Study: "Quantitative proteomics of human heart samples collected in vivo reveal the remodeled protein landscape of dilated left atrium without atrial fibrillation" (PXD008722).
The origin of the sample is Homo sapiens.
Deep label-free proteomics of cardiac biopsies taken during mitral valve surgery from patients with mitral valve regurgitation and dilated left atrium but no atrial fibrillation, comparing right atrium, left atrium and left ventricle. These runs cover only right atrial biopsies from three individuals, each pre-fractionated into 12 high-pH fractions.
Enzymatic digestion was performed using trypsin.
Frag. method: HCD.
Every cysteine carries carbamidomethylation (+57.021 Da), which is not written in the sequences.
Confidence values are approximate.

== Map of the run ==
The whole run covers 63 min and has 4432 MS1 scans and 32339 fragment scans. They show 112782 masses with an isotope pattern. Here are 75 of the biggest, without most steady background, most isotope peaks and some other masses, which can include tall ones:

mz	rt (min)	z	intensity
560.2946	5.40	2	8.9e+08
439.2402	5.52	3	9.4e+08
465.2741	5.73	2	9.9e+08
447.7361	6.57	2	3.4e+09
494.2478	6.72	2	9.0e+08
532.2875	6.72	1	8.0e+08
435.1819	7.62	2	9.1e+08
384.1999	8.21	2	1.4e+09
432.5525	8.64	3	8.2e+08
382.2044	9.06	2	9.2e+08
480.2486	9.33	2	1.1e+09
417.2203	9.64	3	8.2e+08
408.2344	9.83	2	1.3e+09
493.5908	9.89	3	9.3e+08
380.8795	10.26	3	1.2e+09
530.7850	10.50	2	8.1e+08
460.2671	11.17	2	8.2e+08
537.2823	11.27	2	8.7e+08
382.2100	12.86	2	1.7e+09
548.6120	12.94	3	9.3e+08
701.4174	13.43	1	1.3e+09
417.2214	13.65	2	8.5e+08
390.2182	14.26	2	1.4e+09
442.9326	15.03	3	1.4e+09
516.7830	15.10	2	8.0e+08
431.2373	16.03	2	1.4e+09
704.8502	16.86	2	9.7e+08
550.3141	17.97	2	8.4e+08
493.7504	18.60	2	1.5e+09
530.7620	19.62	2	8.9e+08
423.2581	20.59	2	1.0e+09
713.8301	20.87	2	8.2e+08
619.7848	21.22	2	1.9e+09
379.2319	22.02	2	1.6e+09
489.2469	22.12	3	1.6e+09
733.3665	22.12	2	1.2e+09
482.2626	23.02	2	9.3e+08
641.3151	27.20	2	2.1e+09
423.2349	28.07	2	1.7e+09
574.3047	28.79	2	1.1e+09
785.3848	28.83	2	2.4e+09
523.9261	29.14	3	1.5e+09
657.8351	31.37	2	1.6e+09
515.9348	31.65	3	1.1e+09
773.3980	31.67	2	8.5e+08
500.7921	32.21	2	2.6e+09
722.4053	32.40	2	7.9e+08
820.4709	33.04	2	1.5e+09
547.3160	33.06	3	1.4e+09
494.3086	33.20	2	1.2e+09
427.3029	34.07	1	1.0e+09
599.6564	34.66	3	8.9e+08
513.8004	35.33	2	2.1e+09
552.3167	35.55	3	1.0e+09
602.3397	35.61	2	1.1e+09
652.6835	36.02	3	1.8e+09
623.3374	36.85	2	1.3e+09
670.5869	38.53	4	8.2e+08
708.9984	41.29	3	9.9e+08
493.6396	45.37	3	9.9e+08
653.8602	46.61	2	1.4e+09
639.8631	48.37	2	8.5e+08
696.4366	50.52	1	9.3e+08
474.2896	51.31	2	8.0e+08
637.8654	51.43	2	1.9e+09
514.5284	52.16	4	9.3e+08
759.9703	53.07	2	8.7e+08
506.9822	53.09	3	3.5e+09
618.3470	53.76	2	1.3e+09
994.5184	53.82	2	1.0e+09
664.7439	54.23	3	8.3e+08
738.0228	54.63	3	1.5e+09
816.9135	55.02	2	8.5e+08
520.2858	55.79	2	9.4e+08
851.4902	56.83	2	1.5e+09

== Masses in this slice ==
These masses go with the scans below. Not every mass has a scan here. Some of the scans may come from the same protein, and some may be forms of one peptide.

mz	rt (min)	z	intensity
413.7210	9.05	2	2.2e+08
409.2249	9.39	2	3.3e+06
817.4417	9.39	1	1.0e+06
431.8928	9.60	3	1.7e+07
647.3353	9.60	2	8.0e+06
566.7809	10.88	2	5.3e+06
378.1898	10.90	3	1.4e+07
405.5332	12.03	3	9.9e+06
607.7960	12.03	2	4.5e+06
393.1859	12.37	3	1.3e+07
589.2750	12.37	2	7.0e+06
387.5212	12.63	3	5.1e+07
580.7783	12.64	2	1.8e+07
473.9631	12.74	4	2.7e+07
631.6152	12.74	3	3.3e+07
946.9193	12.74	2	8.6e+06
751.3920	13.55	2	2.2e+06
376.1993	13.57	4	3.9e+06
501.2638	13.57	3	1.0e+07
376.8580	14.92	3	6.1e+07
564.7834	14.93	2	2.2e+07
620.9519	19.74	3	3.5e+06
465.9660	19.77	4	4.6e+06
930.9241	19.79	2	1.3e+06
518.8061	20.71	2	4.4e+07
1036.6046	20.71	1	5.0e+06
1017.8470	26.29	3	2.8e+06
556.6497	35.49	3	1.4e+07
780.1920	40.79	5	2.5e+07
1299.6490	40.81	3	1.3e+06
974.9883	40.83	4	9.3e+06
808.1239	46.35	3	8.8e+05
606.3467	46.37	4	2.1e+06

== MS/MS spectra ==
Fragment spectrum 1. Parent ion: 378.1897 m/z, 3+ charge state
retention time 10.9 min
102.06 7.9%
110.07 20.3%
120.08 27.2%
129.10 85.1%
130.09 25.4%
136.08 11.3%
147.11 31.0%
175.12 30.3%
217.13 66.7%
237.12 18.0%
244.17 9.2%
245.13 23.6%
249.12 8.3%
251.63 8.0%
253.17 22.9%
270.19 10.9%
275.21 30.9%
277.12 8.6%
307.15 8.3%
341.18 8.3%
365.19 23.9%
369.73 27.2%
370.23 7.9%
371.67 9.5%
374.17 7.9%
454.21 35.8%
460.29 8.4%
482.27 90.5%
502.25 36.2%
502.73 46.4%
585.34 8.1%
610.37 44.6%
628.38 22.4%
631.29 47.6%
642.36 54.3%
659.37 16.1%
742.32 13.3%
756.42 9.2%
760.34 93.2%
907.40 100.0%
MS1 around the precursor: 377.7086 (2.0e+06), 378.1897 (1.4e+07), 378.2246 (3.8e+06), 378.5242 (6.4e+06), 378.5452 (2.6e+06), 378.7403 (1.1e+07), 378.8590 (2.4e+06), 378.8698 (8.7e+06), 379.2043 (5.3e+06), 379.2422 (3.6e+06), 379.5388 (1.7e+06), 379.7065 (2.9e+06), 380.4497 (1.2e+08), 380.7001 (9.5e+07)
Annotated peaks: 175.12 = y(1) +R | 365.19 = y(2) +W[Trp->Kynurenin] | 502.25 = y(3) +H | 251.63 = y(3)^2 | 631.29 = y(4) +E | 760.34 = y(5) +E | 907.40 = y(6) +F | 454.21 = y(6)^2 | 502.73 = y(7)^2 +P | 742.32 = y(5)-H2O | 371.67 = y(5)-H2O^2 | 217.13 = int PF-CO | 245.13 = int PF | 249.12 = int FE-CO | 277.12 = int FE | 374.17 = int PFE | 102.06 = E immonium | 110.07 = H immonium | 120.08 = F immonium
Candidate sequences:
- KPFEEHW[Trp->Kynurenin]R (prob. 90%)
Source protein: Succinate dehydrogenase [ubiquinone] flavoprotein subunit, mitochondrial (SDHA, P31040)

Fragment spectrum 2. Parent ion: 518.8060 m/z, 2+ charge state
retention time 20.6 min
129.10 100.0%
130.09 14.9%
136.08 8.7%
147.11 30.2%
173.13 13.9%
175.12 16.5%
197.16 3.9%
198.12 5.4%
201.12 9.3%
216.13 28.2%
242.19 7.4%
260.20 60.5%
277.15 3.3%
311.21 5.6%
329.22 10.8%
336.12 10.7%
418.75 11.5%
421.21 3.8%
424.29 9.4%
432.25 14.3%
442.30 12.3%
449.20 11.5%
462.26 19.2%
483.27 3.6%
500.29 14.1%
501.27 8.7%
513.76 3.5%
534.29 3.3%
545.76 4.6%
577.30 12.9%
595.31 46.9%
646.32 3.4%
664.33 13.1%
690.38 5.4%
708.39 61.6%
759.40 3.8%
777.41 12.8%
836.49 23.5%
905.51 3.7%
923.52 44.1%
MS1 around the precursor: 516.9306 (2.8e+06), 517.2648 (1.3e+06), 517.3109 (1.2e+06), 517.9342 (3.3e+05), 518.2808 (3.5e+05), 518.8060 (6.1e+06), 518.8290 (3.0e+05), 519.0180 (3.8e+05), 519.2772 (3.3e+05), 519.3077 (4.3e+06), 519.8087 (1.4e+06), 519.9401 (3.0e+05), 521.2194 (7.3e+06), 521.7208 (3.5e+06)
Annotated peaks: 147.11 = y(1) +K | 260.20 = y(2) +L | 432.25 = y(4) +GD | 595.31 = y(5) +Y | 708.39 = y(6) +L | 836.49 = y(7) +K | 418.75 = y(7)^2 | 923.52 = y(8) +S | 462.26 = y(8)^2 | 201.12 = b(2) +IS | 329.22 = b(3) +K | 442.30 = b(4) +L | 777.41 = b(7) +YGD | 129.10 = y(1)-H2O | 130.09 = y(1)-NH3 | 242.19 = y(2)-H2O | 577.30 = y(5)-H2O | 690.38 = y(6)-H2O | 905.51 = y(8)-H2O | 311.21 = b(3)-H2O | 424.29 = b(4)-H2O | 759.40 = b(7)-H2O | 173.13 = a(2) | 198.12 = int SK-H2O | 216.13 = int SK | 277.15 = int LY | 336.12 = int YGD | 449.20 = int LYGD | 136.08 = Y immonium
Candidate sequences:
- ISKLYGDLK (prob. 99%)
Source protein: Succinate dehydrogenase [ubiquinone] flavoprotein subunit, mitochondrial (SDHA, P31040)

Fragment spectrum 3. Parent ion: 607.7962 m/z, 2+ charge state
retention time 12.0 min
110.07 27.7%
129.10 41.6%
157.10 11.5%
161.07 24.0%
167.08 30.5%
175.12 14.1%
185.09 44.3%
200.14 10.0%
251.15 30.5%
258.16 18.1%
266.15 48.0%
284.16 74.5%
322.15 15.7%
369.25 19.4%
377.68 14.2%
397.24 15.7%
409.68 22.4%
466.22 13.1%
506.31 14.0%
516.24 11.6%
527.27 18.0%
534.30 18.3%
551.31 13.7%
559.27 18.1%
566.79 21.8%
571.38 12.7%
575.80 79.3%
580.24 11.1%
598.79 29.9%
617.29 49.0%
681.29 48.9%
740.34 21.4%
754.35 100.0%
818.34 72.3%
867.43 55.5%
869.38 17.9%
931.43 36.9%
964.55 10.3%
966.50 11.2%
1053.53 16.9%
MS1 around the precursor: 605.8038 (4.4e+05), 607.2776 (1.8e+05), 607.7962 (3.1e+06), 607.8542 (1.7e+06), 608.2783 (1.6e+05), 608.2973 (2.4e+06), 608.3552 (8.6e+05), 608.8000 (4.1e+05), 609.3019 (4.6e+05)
Annotated peaks: 175.12 = y(1) +R | 322.15 = y(2) +M[Oxidation] | 580.24 = y(4) +EE | 681.29 = y(5) +T | 818.34 = y(6) +H | 409.68 = y(6)^2 | 931.43 = y(7) +L | 466.22 = y(7)^2 | 559.27 = y(9)^2 +SV | 185.09 = b(2) +PS | 284.16 = b(3) +V | 397.24 = b(4) +L | 534.30 = b(5) +H | 258.16 = y(2)-CH4SO | 516.24 = y(4)-CH4SO | 617.29 = y(5)-CH4SO | 754.35 = y(6)-CH4SO | 377.68 = y(6)-CH4SO^2 | 867.43 = y(7)-CH4SO | 966.50 = y(8)-CH4SO | 1053.53 = y(9)-CH4SO | 527.27 = y(9)-CH4SO^2 | 167.08 = b(2)-H2O | 266.15 = b(3)-H2O | 157.10 = a(2) | 369.25 = a(4) | 506.31 = a(5) | 575.80 = parent-CH4SO^2 | 598.79 = parent-H2O^2 | 251.15 = int LH | 110.07 = H immonium
Candidate sequences:
- PSVLHTEEM[Oxidation]R (prob. 99%)
Source protein: Putative protein FAM10A5 (ST13P5, Q8NFI4) (or a close relative)

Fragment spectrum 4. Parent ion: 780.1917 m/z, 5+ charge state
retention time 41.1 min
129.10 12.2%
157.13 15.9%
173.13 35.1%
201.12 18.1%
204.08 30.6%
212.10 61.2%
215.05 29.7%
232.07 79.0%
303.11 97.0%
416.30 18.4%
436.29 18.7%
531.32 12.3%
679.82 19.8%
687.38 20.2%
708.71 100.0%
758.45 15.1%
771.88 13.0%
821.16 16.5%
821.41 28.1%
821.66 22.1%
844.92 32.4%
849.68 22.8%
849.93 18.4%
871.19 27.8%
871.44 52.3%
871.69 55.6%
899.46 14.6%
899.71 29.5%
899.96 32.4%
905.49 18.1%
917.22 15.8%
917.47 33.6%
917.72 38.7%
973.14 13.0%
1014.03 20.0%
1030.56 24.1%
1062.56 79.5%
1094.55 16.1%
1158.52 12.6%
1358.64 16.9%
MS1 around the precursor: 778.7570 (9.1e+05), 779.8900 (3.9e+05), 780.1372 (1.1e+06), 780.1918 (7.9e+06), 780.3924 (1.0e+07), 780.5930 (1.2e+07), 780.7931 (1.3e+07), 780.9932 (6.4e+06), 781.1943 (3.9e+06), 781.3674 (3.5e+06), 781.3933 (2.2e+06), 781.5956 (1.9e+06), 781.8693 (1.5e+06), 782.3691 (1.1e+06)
Annotated peaks: 416.30 = y(3) +KLR | 531.32 = y(4) +D | 758.45 = y(6) +NL | 905.49 = y(7) +M[Oxidation] | 844.92 = y(15)^2 | 1014.03 = y(18)^2 +PIK | 1062.56 = y(19)^2 +P | 708.71 = y(19)^3 | 1094.55 = y(29)^3 | 232.07 = b(2) +AC | 303.11 = b(3) +A | 899.96 = y(16)-H2O^2 | 1030.56 = y(19)-CH4SO^2 | 204.08 = a(2) | 173.13 = int LS-CO | 201.12 = int LS | 212.10 = int PN | 436.29 = int PPIK
Candidate sequences:
- ACALSIEESCRPGDKVPPIKPNAGEESVM[Oxidation]NLDKLR (prob. 90%)
Source protein: Succinate dehydrogenase [ubiquinone] flavoprotein subunit, mitochondrial (SDHA, P31040)

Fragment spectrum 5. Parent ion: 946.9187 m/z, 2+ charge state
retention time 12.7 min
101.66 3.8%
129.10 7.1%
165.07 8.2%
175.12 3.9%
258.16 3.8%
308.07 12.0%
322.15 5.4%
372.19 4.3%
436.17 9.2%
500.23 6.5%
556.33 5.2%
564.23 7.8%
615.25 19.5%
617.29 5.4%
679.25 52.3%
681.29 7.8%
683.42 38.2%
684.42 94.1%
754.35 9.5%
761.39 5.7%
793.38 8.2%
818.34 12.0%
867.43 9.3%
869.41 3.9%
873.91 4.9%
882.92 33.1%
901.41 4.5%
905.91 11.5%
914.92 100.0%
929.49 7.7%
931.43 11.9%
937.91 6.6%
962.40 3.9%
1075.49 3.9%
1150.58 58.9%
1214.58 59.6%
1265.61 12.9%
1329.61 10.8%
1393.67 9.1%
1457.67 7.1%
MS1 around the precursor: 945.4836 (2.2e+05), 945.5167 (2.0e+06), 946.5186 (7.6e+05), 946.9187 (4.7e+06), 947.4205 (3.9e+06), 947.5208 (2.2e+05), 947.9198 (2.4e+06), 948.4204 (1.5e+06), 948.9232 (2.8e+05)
Against scan 3, this peptide measures about 678.24 Da heavier. Shared peaks include scan 3's y(1), y(2), y(5), y(6) and y(7). Shifted by that mass: scan 3's b(3) to 962.40 (b(8) here), b(4) to 1075.49 (b(9) here).
Annotated peaks: 175.12 = y(1) +R | 322.15 = y(2) +M[Oxidation] | 681.29 = y(5) +TEE | 818.34 = y(6) +H | 931.43 = y(7) +L | 1214.58 = y(10) +PSV | 1329.61 = y(11) +D | 1457.67 = y(12) +Q | 793.38 = y(13)^2 +K | 308.07 = b(2) +M[Oxidation]C | 436.17 = b(3) +K | 564.23 = b(4) +Q | 679.25 = b(5) +D | 962.40 = b(8) +PSV | 1075.49 = b(9) +L | 258.16 = y(2)-CH4SO | 617.29 = y(5)-CH4SO | 754.35 = y(6)-CH4SO | 867.43 = y(7)-CH4SO | 1150.58 = y(10)-CH4SO | 1265.61 = y(11)-CH4SO | 1393.67 = y(12)-CH4SO | 761.39 = y(13)-CH4SO^2 | 500.23 = b(4)-CH4SO | 615.25 = b(5)-CH4SO | 914.92 = parent-CH4SO^2 | 937.91 = parent-H2O^2
Candidate sequences:
- M[Oxidation]CKQDPSVLHTEEM[Oxidation]R (prob. 99%)
Source protein: Putative protein FAM10A5 (ST13P5, Q8NFI4) (or a close relative)

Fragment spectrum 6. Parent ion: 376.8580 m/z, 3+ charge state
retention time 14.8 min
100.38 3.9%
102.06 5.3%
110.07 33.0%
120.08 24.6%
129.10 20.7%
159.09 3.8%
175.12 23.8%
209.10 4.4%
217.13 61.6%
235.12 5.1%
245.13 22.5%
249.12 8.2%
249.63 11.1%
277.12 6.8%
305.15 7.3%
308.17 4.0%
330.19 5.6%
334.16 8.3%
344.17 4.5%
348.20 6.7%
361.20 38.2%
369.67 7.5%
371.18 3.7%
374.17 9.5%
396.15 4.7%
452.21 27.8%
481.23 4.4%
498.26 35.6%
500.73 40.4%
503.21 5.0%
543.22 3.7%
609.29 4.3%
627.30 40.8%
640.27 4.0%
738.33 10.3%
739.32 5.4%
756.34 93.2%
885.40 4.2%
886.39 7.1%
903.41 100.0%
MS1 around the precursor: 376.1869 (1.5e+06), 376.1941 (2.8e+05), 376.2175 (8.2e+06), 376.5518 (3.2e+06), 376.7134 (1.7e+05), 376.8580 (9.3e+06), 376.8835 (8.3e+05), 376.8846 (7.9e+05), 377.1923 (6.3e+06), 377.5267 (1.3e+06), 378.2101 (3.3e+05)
Compared with scan 1, this peptide measures about 4.00 Da lighter. Recurring here: scan 1's y(1). Moved by the same mass, divided by the ion's charge: scan 1's y(2) to 361.20, y(3) to 498.26, y(3)^2 to 249.63, y(4) to 627.30, y(5) to 756.34.
Annotated peaks: 175.12 = y(1) +R | 361.20 = y(2) +W | 498.26 = y(3) +H | 249.63 = y(3)^2 | 627.30 = y(4) +E | 756.34 = y(5) +E | 903.41 = y(6) +F | 452.21 = y(6)^2 | 500.73 = y(7)^2 +P | 334.16 = y(7)^3 | 344.17 = y(2)-NH3 | 481.23 = y(3)-NH3 | 609.29 = y(4)-H2O | 305.15 = y(4)-H2O^2 | 738.33 = y(5)-H2O | 739.32 = y(5)-NH3 | 369.67 = y(5)-H2O^2 | 885.40 = y(6)-H2O | 886.39 = y(6)-NH3 | 371.18 = parent-NH3^3 | 217.13 = int PF-CO | 245.13 = int PF | 249.12 = int FE-CO | 277.12 = int FE | 374.17 = int PFE | 396.15 = int EEH | 503.21 = int PFEE | 543.22 = int FEEH | 640.27 = int PFEEH | 102.06 = E immonium | 110.07 = H immonium | 120.08 = F immonium | 159.09 = W immonium
Candidate sequences:
- KPFEEHWR (prob. 99%)
Source protein: Succinate dehydrogenase [ubiquinone] flavoprotein subunit, mitochondrial (SDHA, P31040)

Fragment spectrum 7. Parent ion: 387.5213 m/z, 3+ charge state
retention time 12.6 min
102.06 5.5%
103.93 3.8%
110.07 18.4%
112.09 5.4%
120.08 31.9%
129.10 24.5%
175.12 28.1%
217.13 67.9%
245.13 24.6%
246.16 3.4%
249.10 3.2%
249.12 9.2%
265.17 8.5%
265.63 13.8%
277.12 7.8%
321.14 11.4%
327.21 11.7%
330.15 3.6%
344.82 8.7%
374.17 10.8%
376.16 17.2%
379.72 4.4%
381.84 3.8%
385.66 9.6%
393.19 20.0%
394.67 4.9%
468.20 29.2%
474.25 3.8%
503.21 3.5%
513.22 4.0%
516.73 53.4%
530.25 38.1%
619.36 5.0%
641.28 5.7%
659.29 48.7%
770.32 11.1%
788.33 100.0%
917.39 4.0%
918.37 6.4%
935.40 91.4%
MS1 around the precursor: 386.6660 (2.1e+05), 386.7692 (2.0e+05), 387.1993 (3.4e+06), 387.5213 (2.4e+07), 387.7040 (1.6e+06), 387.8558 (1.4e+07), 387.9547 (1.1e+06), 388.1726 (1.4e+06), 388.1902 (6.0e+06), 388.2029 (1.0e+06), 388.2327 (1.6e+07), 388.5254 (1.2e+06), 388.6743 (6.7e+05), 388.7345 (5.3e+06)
Against scan 6, this peptide measures about 31.99 Da heavier. Recurring here: scan 6's y(1). Moved by the same mass, divided by the ion's charge: that scan's y(2) to 393.19, y(3) to 530.25, y(3)^2 to 265.63, y(4) to 659.29, y(5) to 788.33.
Annotated peaks: 175.12 = y(1) +R | 393.19 = y(2) +W[Dioxidation] | 530.25 = y(3) +H | 265.63 = y(3)^2 | 659.29 = y(4) +E | 330.15 = y(4)^2 | 788.33 = y(5) +E | 394.67 = y(5)^2 | 935.40 = y(6) +F | 468.20 = y(6)^2 | 516.73 = y(7)^2 +P | 344.82 = y(7)^3 | 376.16 = y(2)-NH3 | 513.22 = y(3)-NH3 | 641.28 = y(4)-H2O | 321.14 = y(4)-H2O^2 | 770.32 = y(5)-H2O | 385.66 = y(5)-H2O^2 | 917.39 = y(6)-H2O | 918.37 = y(6)-NH3 | 381.84 = parent-NH3^3 | 217.13 = int PF-CO | 245.13 = int PF | 249.12 = int FE-CO | 277.12 = int FE | 374.17 = int PFE | 503.21 = int PFEE | 102.06 = E immonium | 110.07 = H immonium | 112.09 = R-NH3 immonium | 120.08 = F immonium
Candidate sequences:
- KPFEEHW[Dioxidation]R (prob. 90%)
Source protein: Succinate dehydrogenase [ubiquinone] flavoprotein subunit, mitochondrial (SDHA, P31040)

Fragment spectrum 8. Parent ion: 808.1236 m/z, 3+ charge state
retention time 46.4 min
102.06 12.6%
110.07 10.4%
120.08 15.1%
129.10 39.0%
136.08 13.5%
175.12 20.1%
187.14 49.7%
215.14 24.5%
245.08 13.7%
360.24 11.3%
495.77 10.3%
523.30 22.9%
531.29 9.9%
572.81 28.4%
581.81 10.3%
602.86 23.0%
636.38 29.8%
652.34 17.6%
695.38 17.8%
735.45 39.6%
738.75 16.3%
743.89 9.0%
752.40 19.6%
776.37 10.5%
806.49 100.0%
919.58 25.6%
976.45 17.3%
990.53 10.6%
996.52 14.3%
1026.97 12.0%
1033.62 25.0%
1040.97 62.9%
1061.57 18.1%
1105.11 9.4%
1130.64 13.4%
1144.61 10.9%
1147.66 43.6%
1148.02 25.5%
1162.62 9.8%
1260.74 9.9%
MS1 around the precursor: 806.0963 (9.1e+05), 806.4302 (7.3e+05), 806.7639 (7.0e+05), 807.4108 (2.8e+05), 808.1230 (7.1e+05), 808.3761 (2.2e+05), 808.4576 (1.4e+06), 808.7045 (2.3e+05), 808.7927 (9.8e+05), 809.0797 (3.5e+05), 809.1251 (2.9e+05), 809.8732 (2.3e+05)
Annotated peaks: 175.12 = y(1) +R | 360.24 = y(3) +GK | 523.30 = y(4) +Y | 636.38 = y(5) +L | 735.45 = y(6) +V | 806.49 = y(7) +A | 919.58 = y(8) +L | 1033.62 = y(9) +N | 1147.66 = y(10) +N | 1260.74 = y(11) +L | 215.14 = b(2) +TL | 652.34 = b(6) | 990.53 = b(10) | 495.77 = b(10)^2 | 1061.57 = b(11) +A | 531.29 = b(11)^2 | 1162.62 = b(12) +T | 581.81 = b(12)^2 | 695.38 = b(14)^2 +LN | 752.40 = b(15)^2 +N | 1130.64 = y(10)-NH3 | 1144.61 = b(12)-H2O | 572.81 = b(12)-H2O^2 | 743.89 = b(15)-NH3^2 | 187.14 = a(2) | 110.07 = H immonium | 136.08 = Y immonium
Candidate sequences:
- TLGKDHPAVAATLNNLAVLYGKR (prob. 99%)
Source protein: Kinesin light chain 1 (KLC1, Q07866) (or a close relative)

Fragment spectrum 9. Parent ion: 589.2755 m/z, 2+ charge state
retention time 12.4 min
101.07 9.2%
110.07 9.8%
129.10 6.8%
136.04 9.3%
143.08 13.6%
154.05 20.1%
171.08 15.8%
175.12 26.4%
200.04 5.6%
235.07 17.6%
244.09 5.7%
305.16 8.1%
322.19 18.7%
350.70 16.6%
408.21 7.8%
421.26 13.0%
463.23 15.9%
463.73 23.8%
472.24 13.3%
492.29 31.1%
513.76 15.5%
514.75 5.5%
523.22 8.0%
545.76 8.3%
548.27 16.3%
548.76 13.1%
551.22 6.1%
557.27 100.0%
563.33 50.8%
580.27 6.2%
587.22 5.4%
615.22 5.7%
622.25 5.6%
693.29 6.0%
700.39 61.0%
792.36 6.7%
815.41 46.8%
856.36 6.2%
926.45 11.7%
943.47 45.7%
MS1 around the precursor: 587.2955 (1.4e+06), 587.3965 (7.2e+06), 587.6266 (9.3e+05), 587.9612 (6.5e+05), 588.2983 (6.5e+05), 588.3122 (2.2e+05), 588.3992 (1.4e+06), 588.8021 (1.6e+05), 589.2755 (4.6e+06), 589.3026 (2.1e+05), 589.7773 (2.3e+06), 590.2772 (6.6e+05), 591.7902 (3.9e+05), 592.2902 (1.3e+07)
Annotated peaks: 175.12 = y(1) +R | 322.19 = y(2) +F | 421.26 = y(3) +V | 492.29 = y(4) +A | 563.33 = y(5) +A | 700.39 = y(6) +H | 350.70 = y(6)^2 | 815.41 = y(7) +N[Deamidated] | 408.21 = y(7)^2 | 943.47 = y(8) +Q | 472.24 = y(8)^2 | 545.76 = y(9)^2 +M[Oxidation] | 235.07 = b(2) +SM[Oxidation] | 615.22 = b(5) +QN[Deamidated]H | 856.36 = b(8) +AAV | 305.16 = y(2)-NH3 | 926.45 = y(8)-NH3 | 463.73 = y(8)-NH3^2 | 513.76 = y(9)-CH4SO^2 | 171.08 = b(2)-CH4SO | 551.22 = b(5)-CH4SO | 693.29 = b(7)-CH4SO | 792.36 = b(8)-CH4SO | 587.22 = a(5) | 557.27 = parent-CH4SO^2 | 580.27 = parent-H2O^2 | 143.08 = int AA | 244.09 = int QN[Deamidated] | 101.07 = Q immonium | 110.07 = H immonium
Candidate sequences:
- SM[Oxidation]QN[Deamidated]HAAVFR (prob. 99%)
Source protein: Succinate dehydrogenase [ubiquinone] flavoprotein subunit, mitochondrial (SDHA, P31040)

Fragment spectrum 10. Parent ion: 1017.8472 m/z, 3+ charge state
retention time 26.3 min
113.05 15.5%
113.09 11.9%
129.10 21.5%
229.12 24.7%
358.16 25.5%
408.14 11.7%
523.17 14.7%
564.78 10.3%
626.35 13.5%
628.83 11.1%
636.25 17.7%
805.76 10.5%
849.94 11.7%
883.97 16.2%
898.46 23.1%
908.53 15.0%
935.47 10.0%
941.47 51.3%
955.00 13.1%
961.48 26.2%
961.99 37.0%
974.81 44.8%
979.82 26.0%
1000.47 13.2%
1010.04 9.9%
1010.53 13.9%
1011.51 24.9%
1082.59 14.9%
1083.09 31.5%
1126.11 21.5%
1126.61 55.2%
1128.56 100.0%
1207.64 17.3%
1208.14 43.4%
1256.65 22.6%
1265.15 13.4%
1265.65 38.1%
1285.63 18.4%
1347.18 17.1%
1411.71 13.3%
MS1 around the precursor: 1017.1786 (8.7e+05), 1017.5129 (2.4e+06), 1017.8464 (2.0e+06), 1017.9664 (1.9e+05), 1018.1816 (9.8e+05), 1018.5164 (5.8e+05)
Annotated peaks: 626.35 = y(4) | 1128.56 = y(8) | 564.78 = y(8)^2 | 1256.65 = y(9) +K | 628.83 = y(9)^2 | 1082.59 = y(17)^2 | 1126.11 = y(18)^2 +S | 1207.64 = y(19)^2 +Y | 1265.15 = y(20)^2 +D | 229.12 = b(2) +ID | 358.16 = b(3) +E | 636.25 = b(5) +YD | 961.48 = b(16)^2 | 129.10 = y(1)-H2O | 1011.51 = parent-NH3^3 | 408.14 = int DEY | 523.17 = int DEYD | 961.99 = b(16)^2 iso1 | 1083.09 = y(17)^2 iso1 | 1126.61 = y(18)^2 iso1 | 1208.14 = y(19)^2 iso1 | 1265.65 = y(20)^2 iso1
Candidate sequences:
- IDEYDYSKPIQGQQKKPFEEHWRK as its M+2 isotope (prob. 90%)
Source protein: Succinate dehydrogenase [ubiquinone] flavoprotein subunit, mitochondrial (SDHA, P31040)

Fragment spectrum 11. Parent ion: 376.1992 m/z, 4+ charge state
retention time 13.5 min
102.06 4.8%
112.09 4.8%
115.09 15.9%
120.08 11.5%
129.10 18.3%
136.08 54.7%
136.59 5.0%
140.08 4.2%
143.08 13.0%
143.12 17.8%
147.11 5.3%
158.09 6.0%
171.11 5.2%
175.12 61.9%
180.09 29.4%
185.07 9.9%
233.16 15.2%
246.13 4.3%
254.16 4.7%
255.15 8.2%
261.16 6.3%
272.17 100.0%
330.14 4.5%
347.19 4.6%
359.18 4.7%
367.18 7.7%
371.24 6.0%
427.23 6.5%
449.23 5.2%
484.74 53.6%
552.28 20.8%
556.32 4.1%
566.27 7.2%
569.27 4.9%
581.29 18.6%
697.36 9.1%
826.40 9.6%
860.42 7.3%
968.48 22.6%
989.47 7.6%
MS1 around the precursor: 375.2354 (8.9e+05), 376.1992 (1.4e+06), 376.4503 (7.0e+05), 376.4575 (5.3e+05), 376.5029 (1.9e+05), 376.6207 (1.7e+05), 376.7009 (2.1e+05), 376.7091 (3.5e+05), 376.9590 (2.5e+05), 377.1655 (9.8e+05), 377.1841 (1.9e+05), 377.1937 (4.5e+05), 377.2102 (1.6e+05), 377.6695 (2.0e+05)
Annotated peaks: 175.12 = y(1) +R | 272.17 = y(2) +P | 136.59 = y(2)^2 | 371.24 = y(3) +V | 143.08 = b(2) +AA | 556.32 = b(5) +EKR | 427.23 = b(8)^2 +PAE | 968.48 = b(9) +D | 484.74 = b(9)^2 | 566.27 = b(10)^2 +Y | 158.09 = y(1)-NH3 | 254.16 = y(2)-H2O | 255.15 = y(2)-NH3 | 115.09 = a(2) | 102.06 = E immonium | 112.09 = R-NH3 immonium | 136.08 = Y immonium
Candidate sequences:
- AAEKRPAEDYVPR (prob. 99%)
Source protein: Transcription elongation factor A protein-like 3 (TCEAL3, Q969E4) (or a close relative)

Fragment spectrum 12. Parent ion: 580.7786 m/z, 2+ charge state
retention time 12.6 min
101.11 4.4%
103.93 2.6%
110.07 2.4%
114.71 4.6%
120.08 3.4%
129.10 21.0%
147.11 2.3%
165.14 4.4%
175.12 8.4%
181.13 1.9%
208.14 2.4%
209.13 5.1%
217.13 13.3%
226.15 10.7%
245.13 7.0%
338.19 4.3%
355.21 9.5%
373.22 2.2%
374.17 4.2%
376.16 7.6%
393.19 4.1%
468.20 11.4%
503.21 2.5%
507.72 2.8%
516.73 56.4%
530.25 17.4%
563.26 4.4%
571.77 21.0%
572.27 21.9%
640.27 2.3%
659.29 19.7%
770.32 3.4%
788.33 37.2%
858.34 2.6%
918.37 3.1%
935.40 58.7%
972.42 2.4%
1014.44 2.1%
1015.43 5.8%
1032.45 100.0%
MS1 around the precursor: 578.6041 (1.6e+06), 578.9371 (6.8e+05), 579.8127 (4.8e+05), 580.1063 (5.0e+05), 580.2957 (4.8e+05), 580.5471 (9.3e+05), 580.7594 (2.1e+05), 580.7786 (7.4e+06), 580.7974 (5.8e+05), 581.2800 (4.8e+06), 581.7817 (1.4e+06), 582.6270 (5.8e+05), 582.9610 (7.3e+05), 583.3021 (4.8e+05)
Same neutral mass as scan 7, at another charge and at about the same time. The peaks in common include that scan's y(1), y(2), y(3), y(4), y(5), y(6), y(6)^2 and y(7)^2.
Annotated peaks: 175.12 = y(1) +R | 393.19 = y(2) +W[Dioxidation] | 530.25 = y(3) +H | 659.29 = y(4) +E | 788.33 = y(5) +E | 935.40 = y(6) +F | 468.20 = y(6)^2 | 1032.45 = y(7) +P | 516.73 = y(7)^2 | 226.15 = b(2) +KP | 373.22 = b(3) +F | 376.16 = y(2)-NH3 | 770.32 = y(5)-H2O | 918.37 = y(6)-NH3 | 1014.44 = y(7)-H2O | 1015.43 = y(7)-NH3 | 507.72 = y(7)-H2O^2 | 208.14 = b(2)-H2O | 209.13 = b(2)-NH3 | 355.21 = b(3)-H2O | 101.11 = a(1) | 571.77 = parent-H2O^2 | 572.27 = parent-NH3^2 | 217.13 = int PF-CO | 245.13 = int PF | 374.17 = int PFE | 503.21 = int PFEE | 640.27 = int PFEEH | 858.34 = int PFEEHW[Dioxidation] | 110.07 = H immonium | 120.08 = F immonium
Candidate sequences:
- KPFEEHW[Dioxidation]R (prob. 90%)
Source protein: Succinate dehydrogenase [ubiquinone] flavoprotein subunit, mitochondrial (SDHA, P31040)

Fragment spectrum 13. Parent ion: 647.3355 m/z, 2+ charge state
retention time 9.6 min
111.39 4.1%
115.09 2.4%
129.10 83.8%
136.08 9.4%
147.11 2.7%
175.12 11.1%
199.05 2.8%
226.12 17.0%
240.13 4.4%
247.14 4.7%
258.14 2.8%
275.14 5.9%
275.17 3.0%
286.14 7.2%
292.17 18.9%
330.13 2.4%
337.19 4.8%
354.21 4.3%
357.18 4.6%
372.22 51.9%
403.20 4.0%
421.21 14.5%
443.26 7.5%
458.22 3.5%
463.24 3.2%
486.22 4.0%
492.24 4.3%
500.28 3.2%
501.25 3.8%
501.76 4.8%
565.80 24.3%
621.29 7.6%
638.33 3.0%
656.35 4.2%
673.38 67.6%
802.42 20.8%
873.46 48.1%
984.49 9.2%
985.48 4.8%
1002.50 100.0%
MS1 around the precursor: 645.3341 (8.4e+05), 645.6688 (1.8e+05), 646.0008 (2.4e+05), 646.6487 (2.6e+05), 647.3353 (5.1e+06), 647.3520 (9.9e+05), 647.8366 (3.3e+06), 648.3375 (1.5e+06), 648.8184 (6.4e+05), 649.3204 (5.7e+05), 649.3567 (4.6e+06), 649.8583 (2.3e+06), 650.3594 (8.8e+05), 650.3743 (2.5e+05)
Annotated peaks: 175.12 = y(1) +R | 463.24 = y(3) +CK | 673.38 = y(5) +PL | 802.42 = y(6) +E | 873.46 = y(7) +A | 1002.50 = y(8) +E | 501.76 = y(8)^2 | 565.80 = y(9)^2 +K | 292.17 = b(2) +YK | 421.21 = b(3) +E | 492.24 = b(4) +A | 621.29 = b(5) +E | 656.35 = y(5)-NH3 | 984.49 = y(8)-H2O | 985.48 = y(8)-NH3 | 275.14 = b(2)-NH3 | 403.20 = b(3)-H2O | 638.33 = parent-H2O^2 | 240.13 = int KE-H2O | 258.14 = int KE | 330.13 = int EAE | 458.22 = int KEAE | 136.08 = Y immonium
Candidate sequences:
- YKEAEPLCKR (prob. 99%)
Source protein: Kinesin light chain 1 (KLC1, Q07866) (or a close relative)

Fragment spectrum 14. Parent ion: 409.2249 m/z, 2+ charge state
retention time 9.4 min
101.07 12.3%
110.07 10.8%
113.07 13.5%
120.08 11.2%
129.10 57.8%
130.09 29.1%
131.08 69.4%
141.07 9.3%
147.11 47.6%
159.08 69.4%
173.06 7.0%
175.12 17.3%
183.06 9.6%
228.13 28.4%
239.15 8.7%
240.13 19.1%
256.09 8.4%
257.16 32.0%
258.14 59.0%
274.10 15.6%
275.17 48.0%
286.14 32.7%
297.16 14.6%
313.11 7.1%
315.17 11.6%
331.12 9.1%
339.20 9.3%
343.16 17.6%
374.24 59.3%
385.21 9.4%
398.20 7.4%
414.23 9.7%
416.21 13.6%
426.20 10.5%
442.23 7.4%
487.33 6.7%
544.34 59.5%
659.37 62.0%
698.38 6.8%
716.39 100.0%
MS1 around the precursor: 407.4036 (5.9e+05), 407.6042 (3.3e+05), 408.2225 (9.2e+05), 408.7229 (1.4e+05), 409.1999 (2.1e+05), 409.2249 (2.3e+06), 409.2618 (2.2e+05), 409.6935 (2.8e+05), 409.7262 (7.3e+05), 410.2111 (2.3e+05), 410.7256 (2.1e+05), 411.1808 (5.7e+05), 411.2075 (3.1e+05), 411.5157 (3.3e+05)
Annotated peaks: 147.11 = y(1) +K | 275.17 = y(2) +Q | 374.24 = y(3) +V | 487.33 = y(4) +I | 544.34 = y(5) +G | 659.37 = y(6) +D | 716.39 = y(7) +G | 159.08 = b(2) +TG | 274.10 = b(3) +D | 331.12 = b(4) +G | 129.10 = y(1)-H2O | 130.09 = y(1)-NH3 | 257.16 = y(2)-H2O | 258.14 = y(2)-NH3 | 698.38 = y(7)-H2O | 141.07 = b(2)-H2O | 256.09 = b(3)-H2O | 313.11 = b(4)-H2O | 426.20 = b(5)-H2O | 131.08 = a(2) | 173.06 = int GD | 228.13 = int VQ | 286.14 = int DGI | 343.16 = int GDGI | 385.21 = int DGIV | 101.07 = Q immonium
Candidate sequences:
- TGDGIVQK (prob. 99%)
Source protein: Utrophin (UTRN, P46939)

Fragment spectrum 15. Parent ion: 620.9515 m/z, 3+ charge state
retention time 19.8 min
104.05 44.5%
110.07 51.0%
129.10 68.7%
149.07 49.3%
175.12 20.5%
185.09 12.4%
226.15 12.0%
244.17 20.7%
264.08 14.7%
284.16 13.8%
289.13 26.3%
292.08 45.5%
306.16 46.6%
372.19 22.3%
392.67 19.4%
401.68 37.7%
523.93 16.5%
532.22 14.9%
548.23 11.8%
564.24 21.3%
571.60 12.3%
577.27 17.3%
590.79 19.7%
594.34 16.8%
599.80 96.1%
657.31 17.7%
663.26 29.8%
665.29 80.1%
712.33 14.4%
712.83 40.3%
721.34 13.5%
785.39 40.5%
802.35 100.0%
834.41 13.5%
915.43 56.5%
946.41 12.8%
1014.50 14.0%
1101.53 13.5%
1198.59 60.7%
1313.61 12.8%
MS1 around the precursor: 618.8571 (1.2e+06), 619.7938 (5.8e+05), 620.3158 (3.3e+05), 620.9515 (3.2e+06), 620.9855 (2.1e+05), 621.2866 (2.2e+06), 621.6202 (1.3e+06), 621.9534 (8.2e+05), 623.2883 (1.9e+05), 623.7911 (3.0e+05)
Annotated peaks: 175.12 = y(1) +R | 306.16 = y(2) +M | 564.24 = y(4) +EE | 665.29 = y(5) +T | 802.35 = y(6) +H | 401.68 = y(6)^2 | 915.43 = y(7) +L | 1014.50 = y(8) +V | 1101.53 = y(9) +S | 1198.59 = y(10) +P | 599.80 = y(10)^2 | 1313.61 = y(11) +D | 657.31 = y(11)^2 | 721.34 = y(12)^2 +Q | 785.39 = y(13)^2 +K | 523.93 = y(13)^3 | 577.27 = y(14)^3 +C | 292.08 = b(2) +MC | 548.23 = b(4) +KQ | 663.26 = b(5) +D | 946.41 = b(8) +PSV | 289.13 = y(2)-NH3 | 392.67 = y(6)-H2O^2 | 590.79 = y(10)-H2O^2 | 712.33 = y(12)-H2O^2 | 712.83 = y(12)-NH3^2 | 264.08 = a(2) | 185.09 = int PS | 284.16 = int PSV | 372.19 = int KQD | 532.22 = int CKQD | 104.05 = M immonium | 110.07 = H immonium
Candidate sequences:
- MCKQDPSVLHTEEMR (prob. 99%)
Source protein: Putative protein FAM10A5 (ST13P5, Q8NFI4) (or a close relative)

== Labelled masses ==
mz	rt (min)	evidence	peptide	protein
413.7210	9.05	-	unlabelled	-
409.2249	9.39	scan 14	TGDGIVQK	UTRN
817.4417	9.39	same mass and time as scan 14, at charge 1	TGDGIVQK	UTRN
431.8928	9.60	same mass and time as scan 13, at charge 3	YKEAEPLCKR	KLC1 (or a close relative)
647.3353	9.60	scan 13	YKEAEPLCKR	KLC1 (or a close relative)
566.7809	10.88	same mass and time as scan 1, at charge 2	KPFEEHW[Trp->Kynurenin]R	SDHA
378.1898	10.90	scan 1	KPFEEHW[Trp->Kynurenin]R	SDHA
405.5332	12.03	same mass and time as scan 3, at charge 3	PSVLHTEEM[Oxidation]R	ST13P5 (or a close relative)
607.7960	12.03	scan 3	PSVLHTEEM[Oxidation]R	ST13P5 (or a close relative)
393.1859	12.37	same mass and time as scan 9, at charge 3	SM[Oxidation]QN[Deamidated]HAAVFR	SDHA
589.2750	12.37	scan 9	SM[Oxidation]QN[Deamidated]HAAVFR	SDHA
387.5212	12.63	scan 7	KPFEEHW[Dioxidation]R	SDHA
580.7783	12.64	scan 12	KPFEEHW[Dioxidation]R	SDHA
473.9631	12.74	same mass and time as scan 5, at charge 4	M[Oxidation]CKQDPSVLHTEEM[Oxidation]R	ST13P5 (or a close relative)
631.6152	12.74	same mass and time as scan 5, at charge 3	M[Oxidation]CKQDPSVLHTEEM[Oxidation]R	ST13P5 (or a close relative)
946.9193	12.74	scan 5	M[Oxidation]CKQDPSVLHTEEM[Oxidation]R	ST13P5 (or a close relative)
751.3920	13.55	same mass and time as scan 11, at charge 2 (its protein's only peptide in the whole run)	AAEKRPAEDYVPR	TCEAL3 (or a close relative) (rests on one peptide)
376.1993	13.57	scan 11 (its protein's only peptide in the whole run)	AAEKRPAEDYVPR	TCEAL3 (or a close relative) (rests on one peptide)
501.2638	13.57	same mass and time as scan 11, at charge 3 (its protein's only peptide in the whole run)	AAEKRPAEDYVPR	TCEAL3 (or a close relative) (rests on one peptide)
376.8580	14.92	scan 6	KPFEEHWR	SDHA
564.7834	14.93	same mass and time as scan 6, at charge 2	KPFEEHWR	SDHA
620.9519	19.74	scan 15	MCKQDPSVLHTEEMR	ST13P5 (or a close relative)
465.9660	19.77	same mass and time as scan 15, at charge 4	MCKQDPSVLHTEEMR	ST13P5 (or a close relative)
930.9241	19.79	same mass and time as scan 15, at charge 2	MCKQDPSVLHTEEMR	ST13P5 (or a close relative)
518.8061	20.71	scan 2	ISKLYGDLK	SDHA
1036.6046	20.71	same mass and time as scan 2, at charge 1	ISKLYGDLK	SDHA
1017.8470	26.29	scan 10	IDEYDYSKPIQGQQKKPFEEHWRK as its M+2 isotope	SDHA
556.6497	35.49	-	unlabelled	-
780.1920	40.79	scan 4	ACALSIEESCRPGDKVPPIKPNAGEESVM[Oxidation]NLDKLR	SDHA
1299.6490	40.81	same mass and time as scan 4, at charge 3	ACALSIEESCRPGDKVPPIKPNAGEESVM[Oxidation]NLDKLR	SDHA
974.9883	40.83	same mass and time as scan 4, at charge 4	ACALSIEESCRPGDKVPPIKPNAGEESVM[Oxidation]NLDKLR	SDHA
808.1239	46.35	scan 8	TLGKDHPAVAATLNNLAVLYGKR	KLC1 (or a close relative)
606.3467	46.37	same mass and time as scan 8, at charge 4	TLGKDHPAVAATLNNLAVLYGKR	KLC1 (or a close relative)

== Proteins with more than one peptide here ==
- Scans 1, 2, 4, 6, 7, 9, 10 and 12: 5 peptides of Succinate dehydrogenase [ubiquinone] flavoprotein subunit, mitochondrial (SDHA, P31040). These scans cover residues 466-500, 518-527, 539-547 and 601-624 of its 664 residues.
- Scans 3, 5 and 15: 2 peptides of Putative protein FAM10A5 (ST13P5, Q8NFI4). These scans cover residues 15-29 of its 369 residues. Each could also come from a close relative.
- Scans 8 and 13: 2 peptides of Kinesin light chain 1 (KLC1, Q07866). These scans cover residues 288-310 and 313-322 of its 573 residues. Each could also come from a close relative.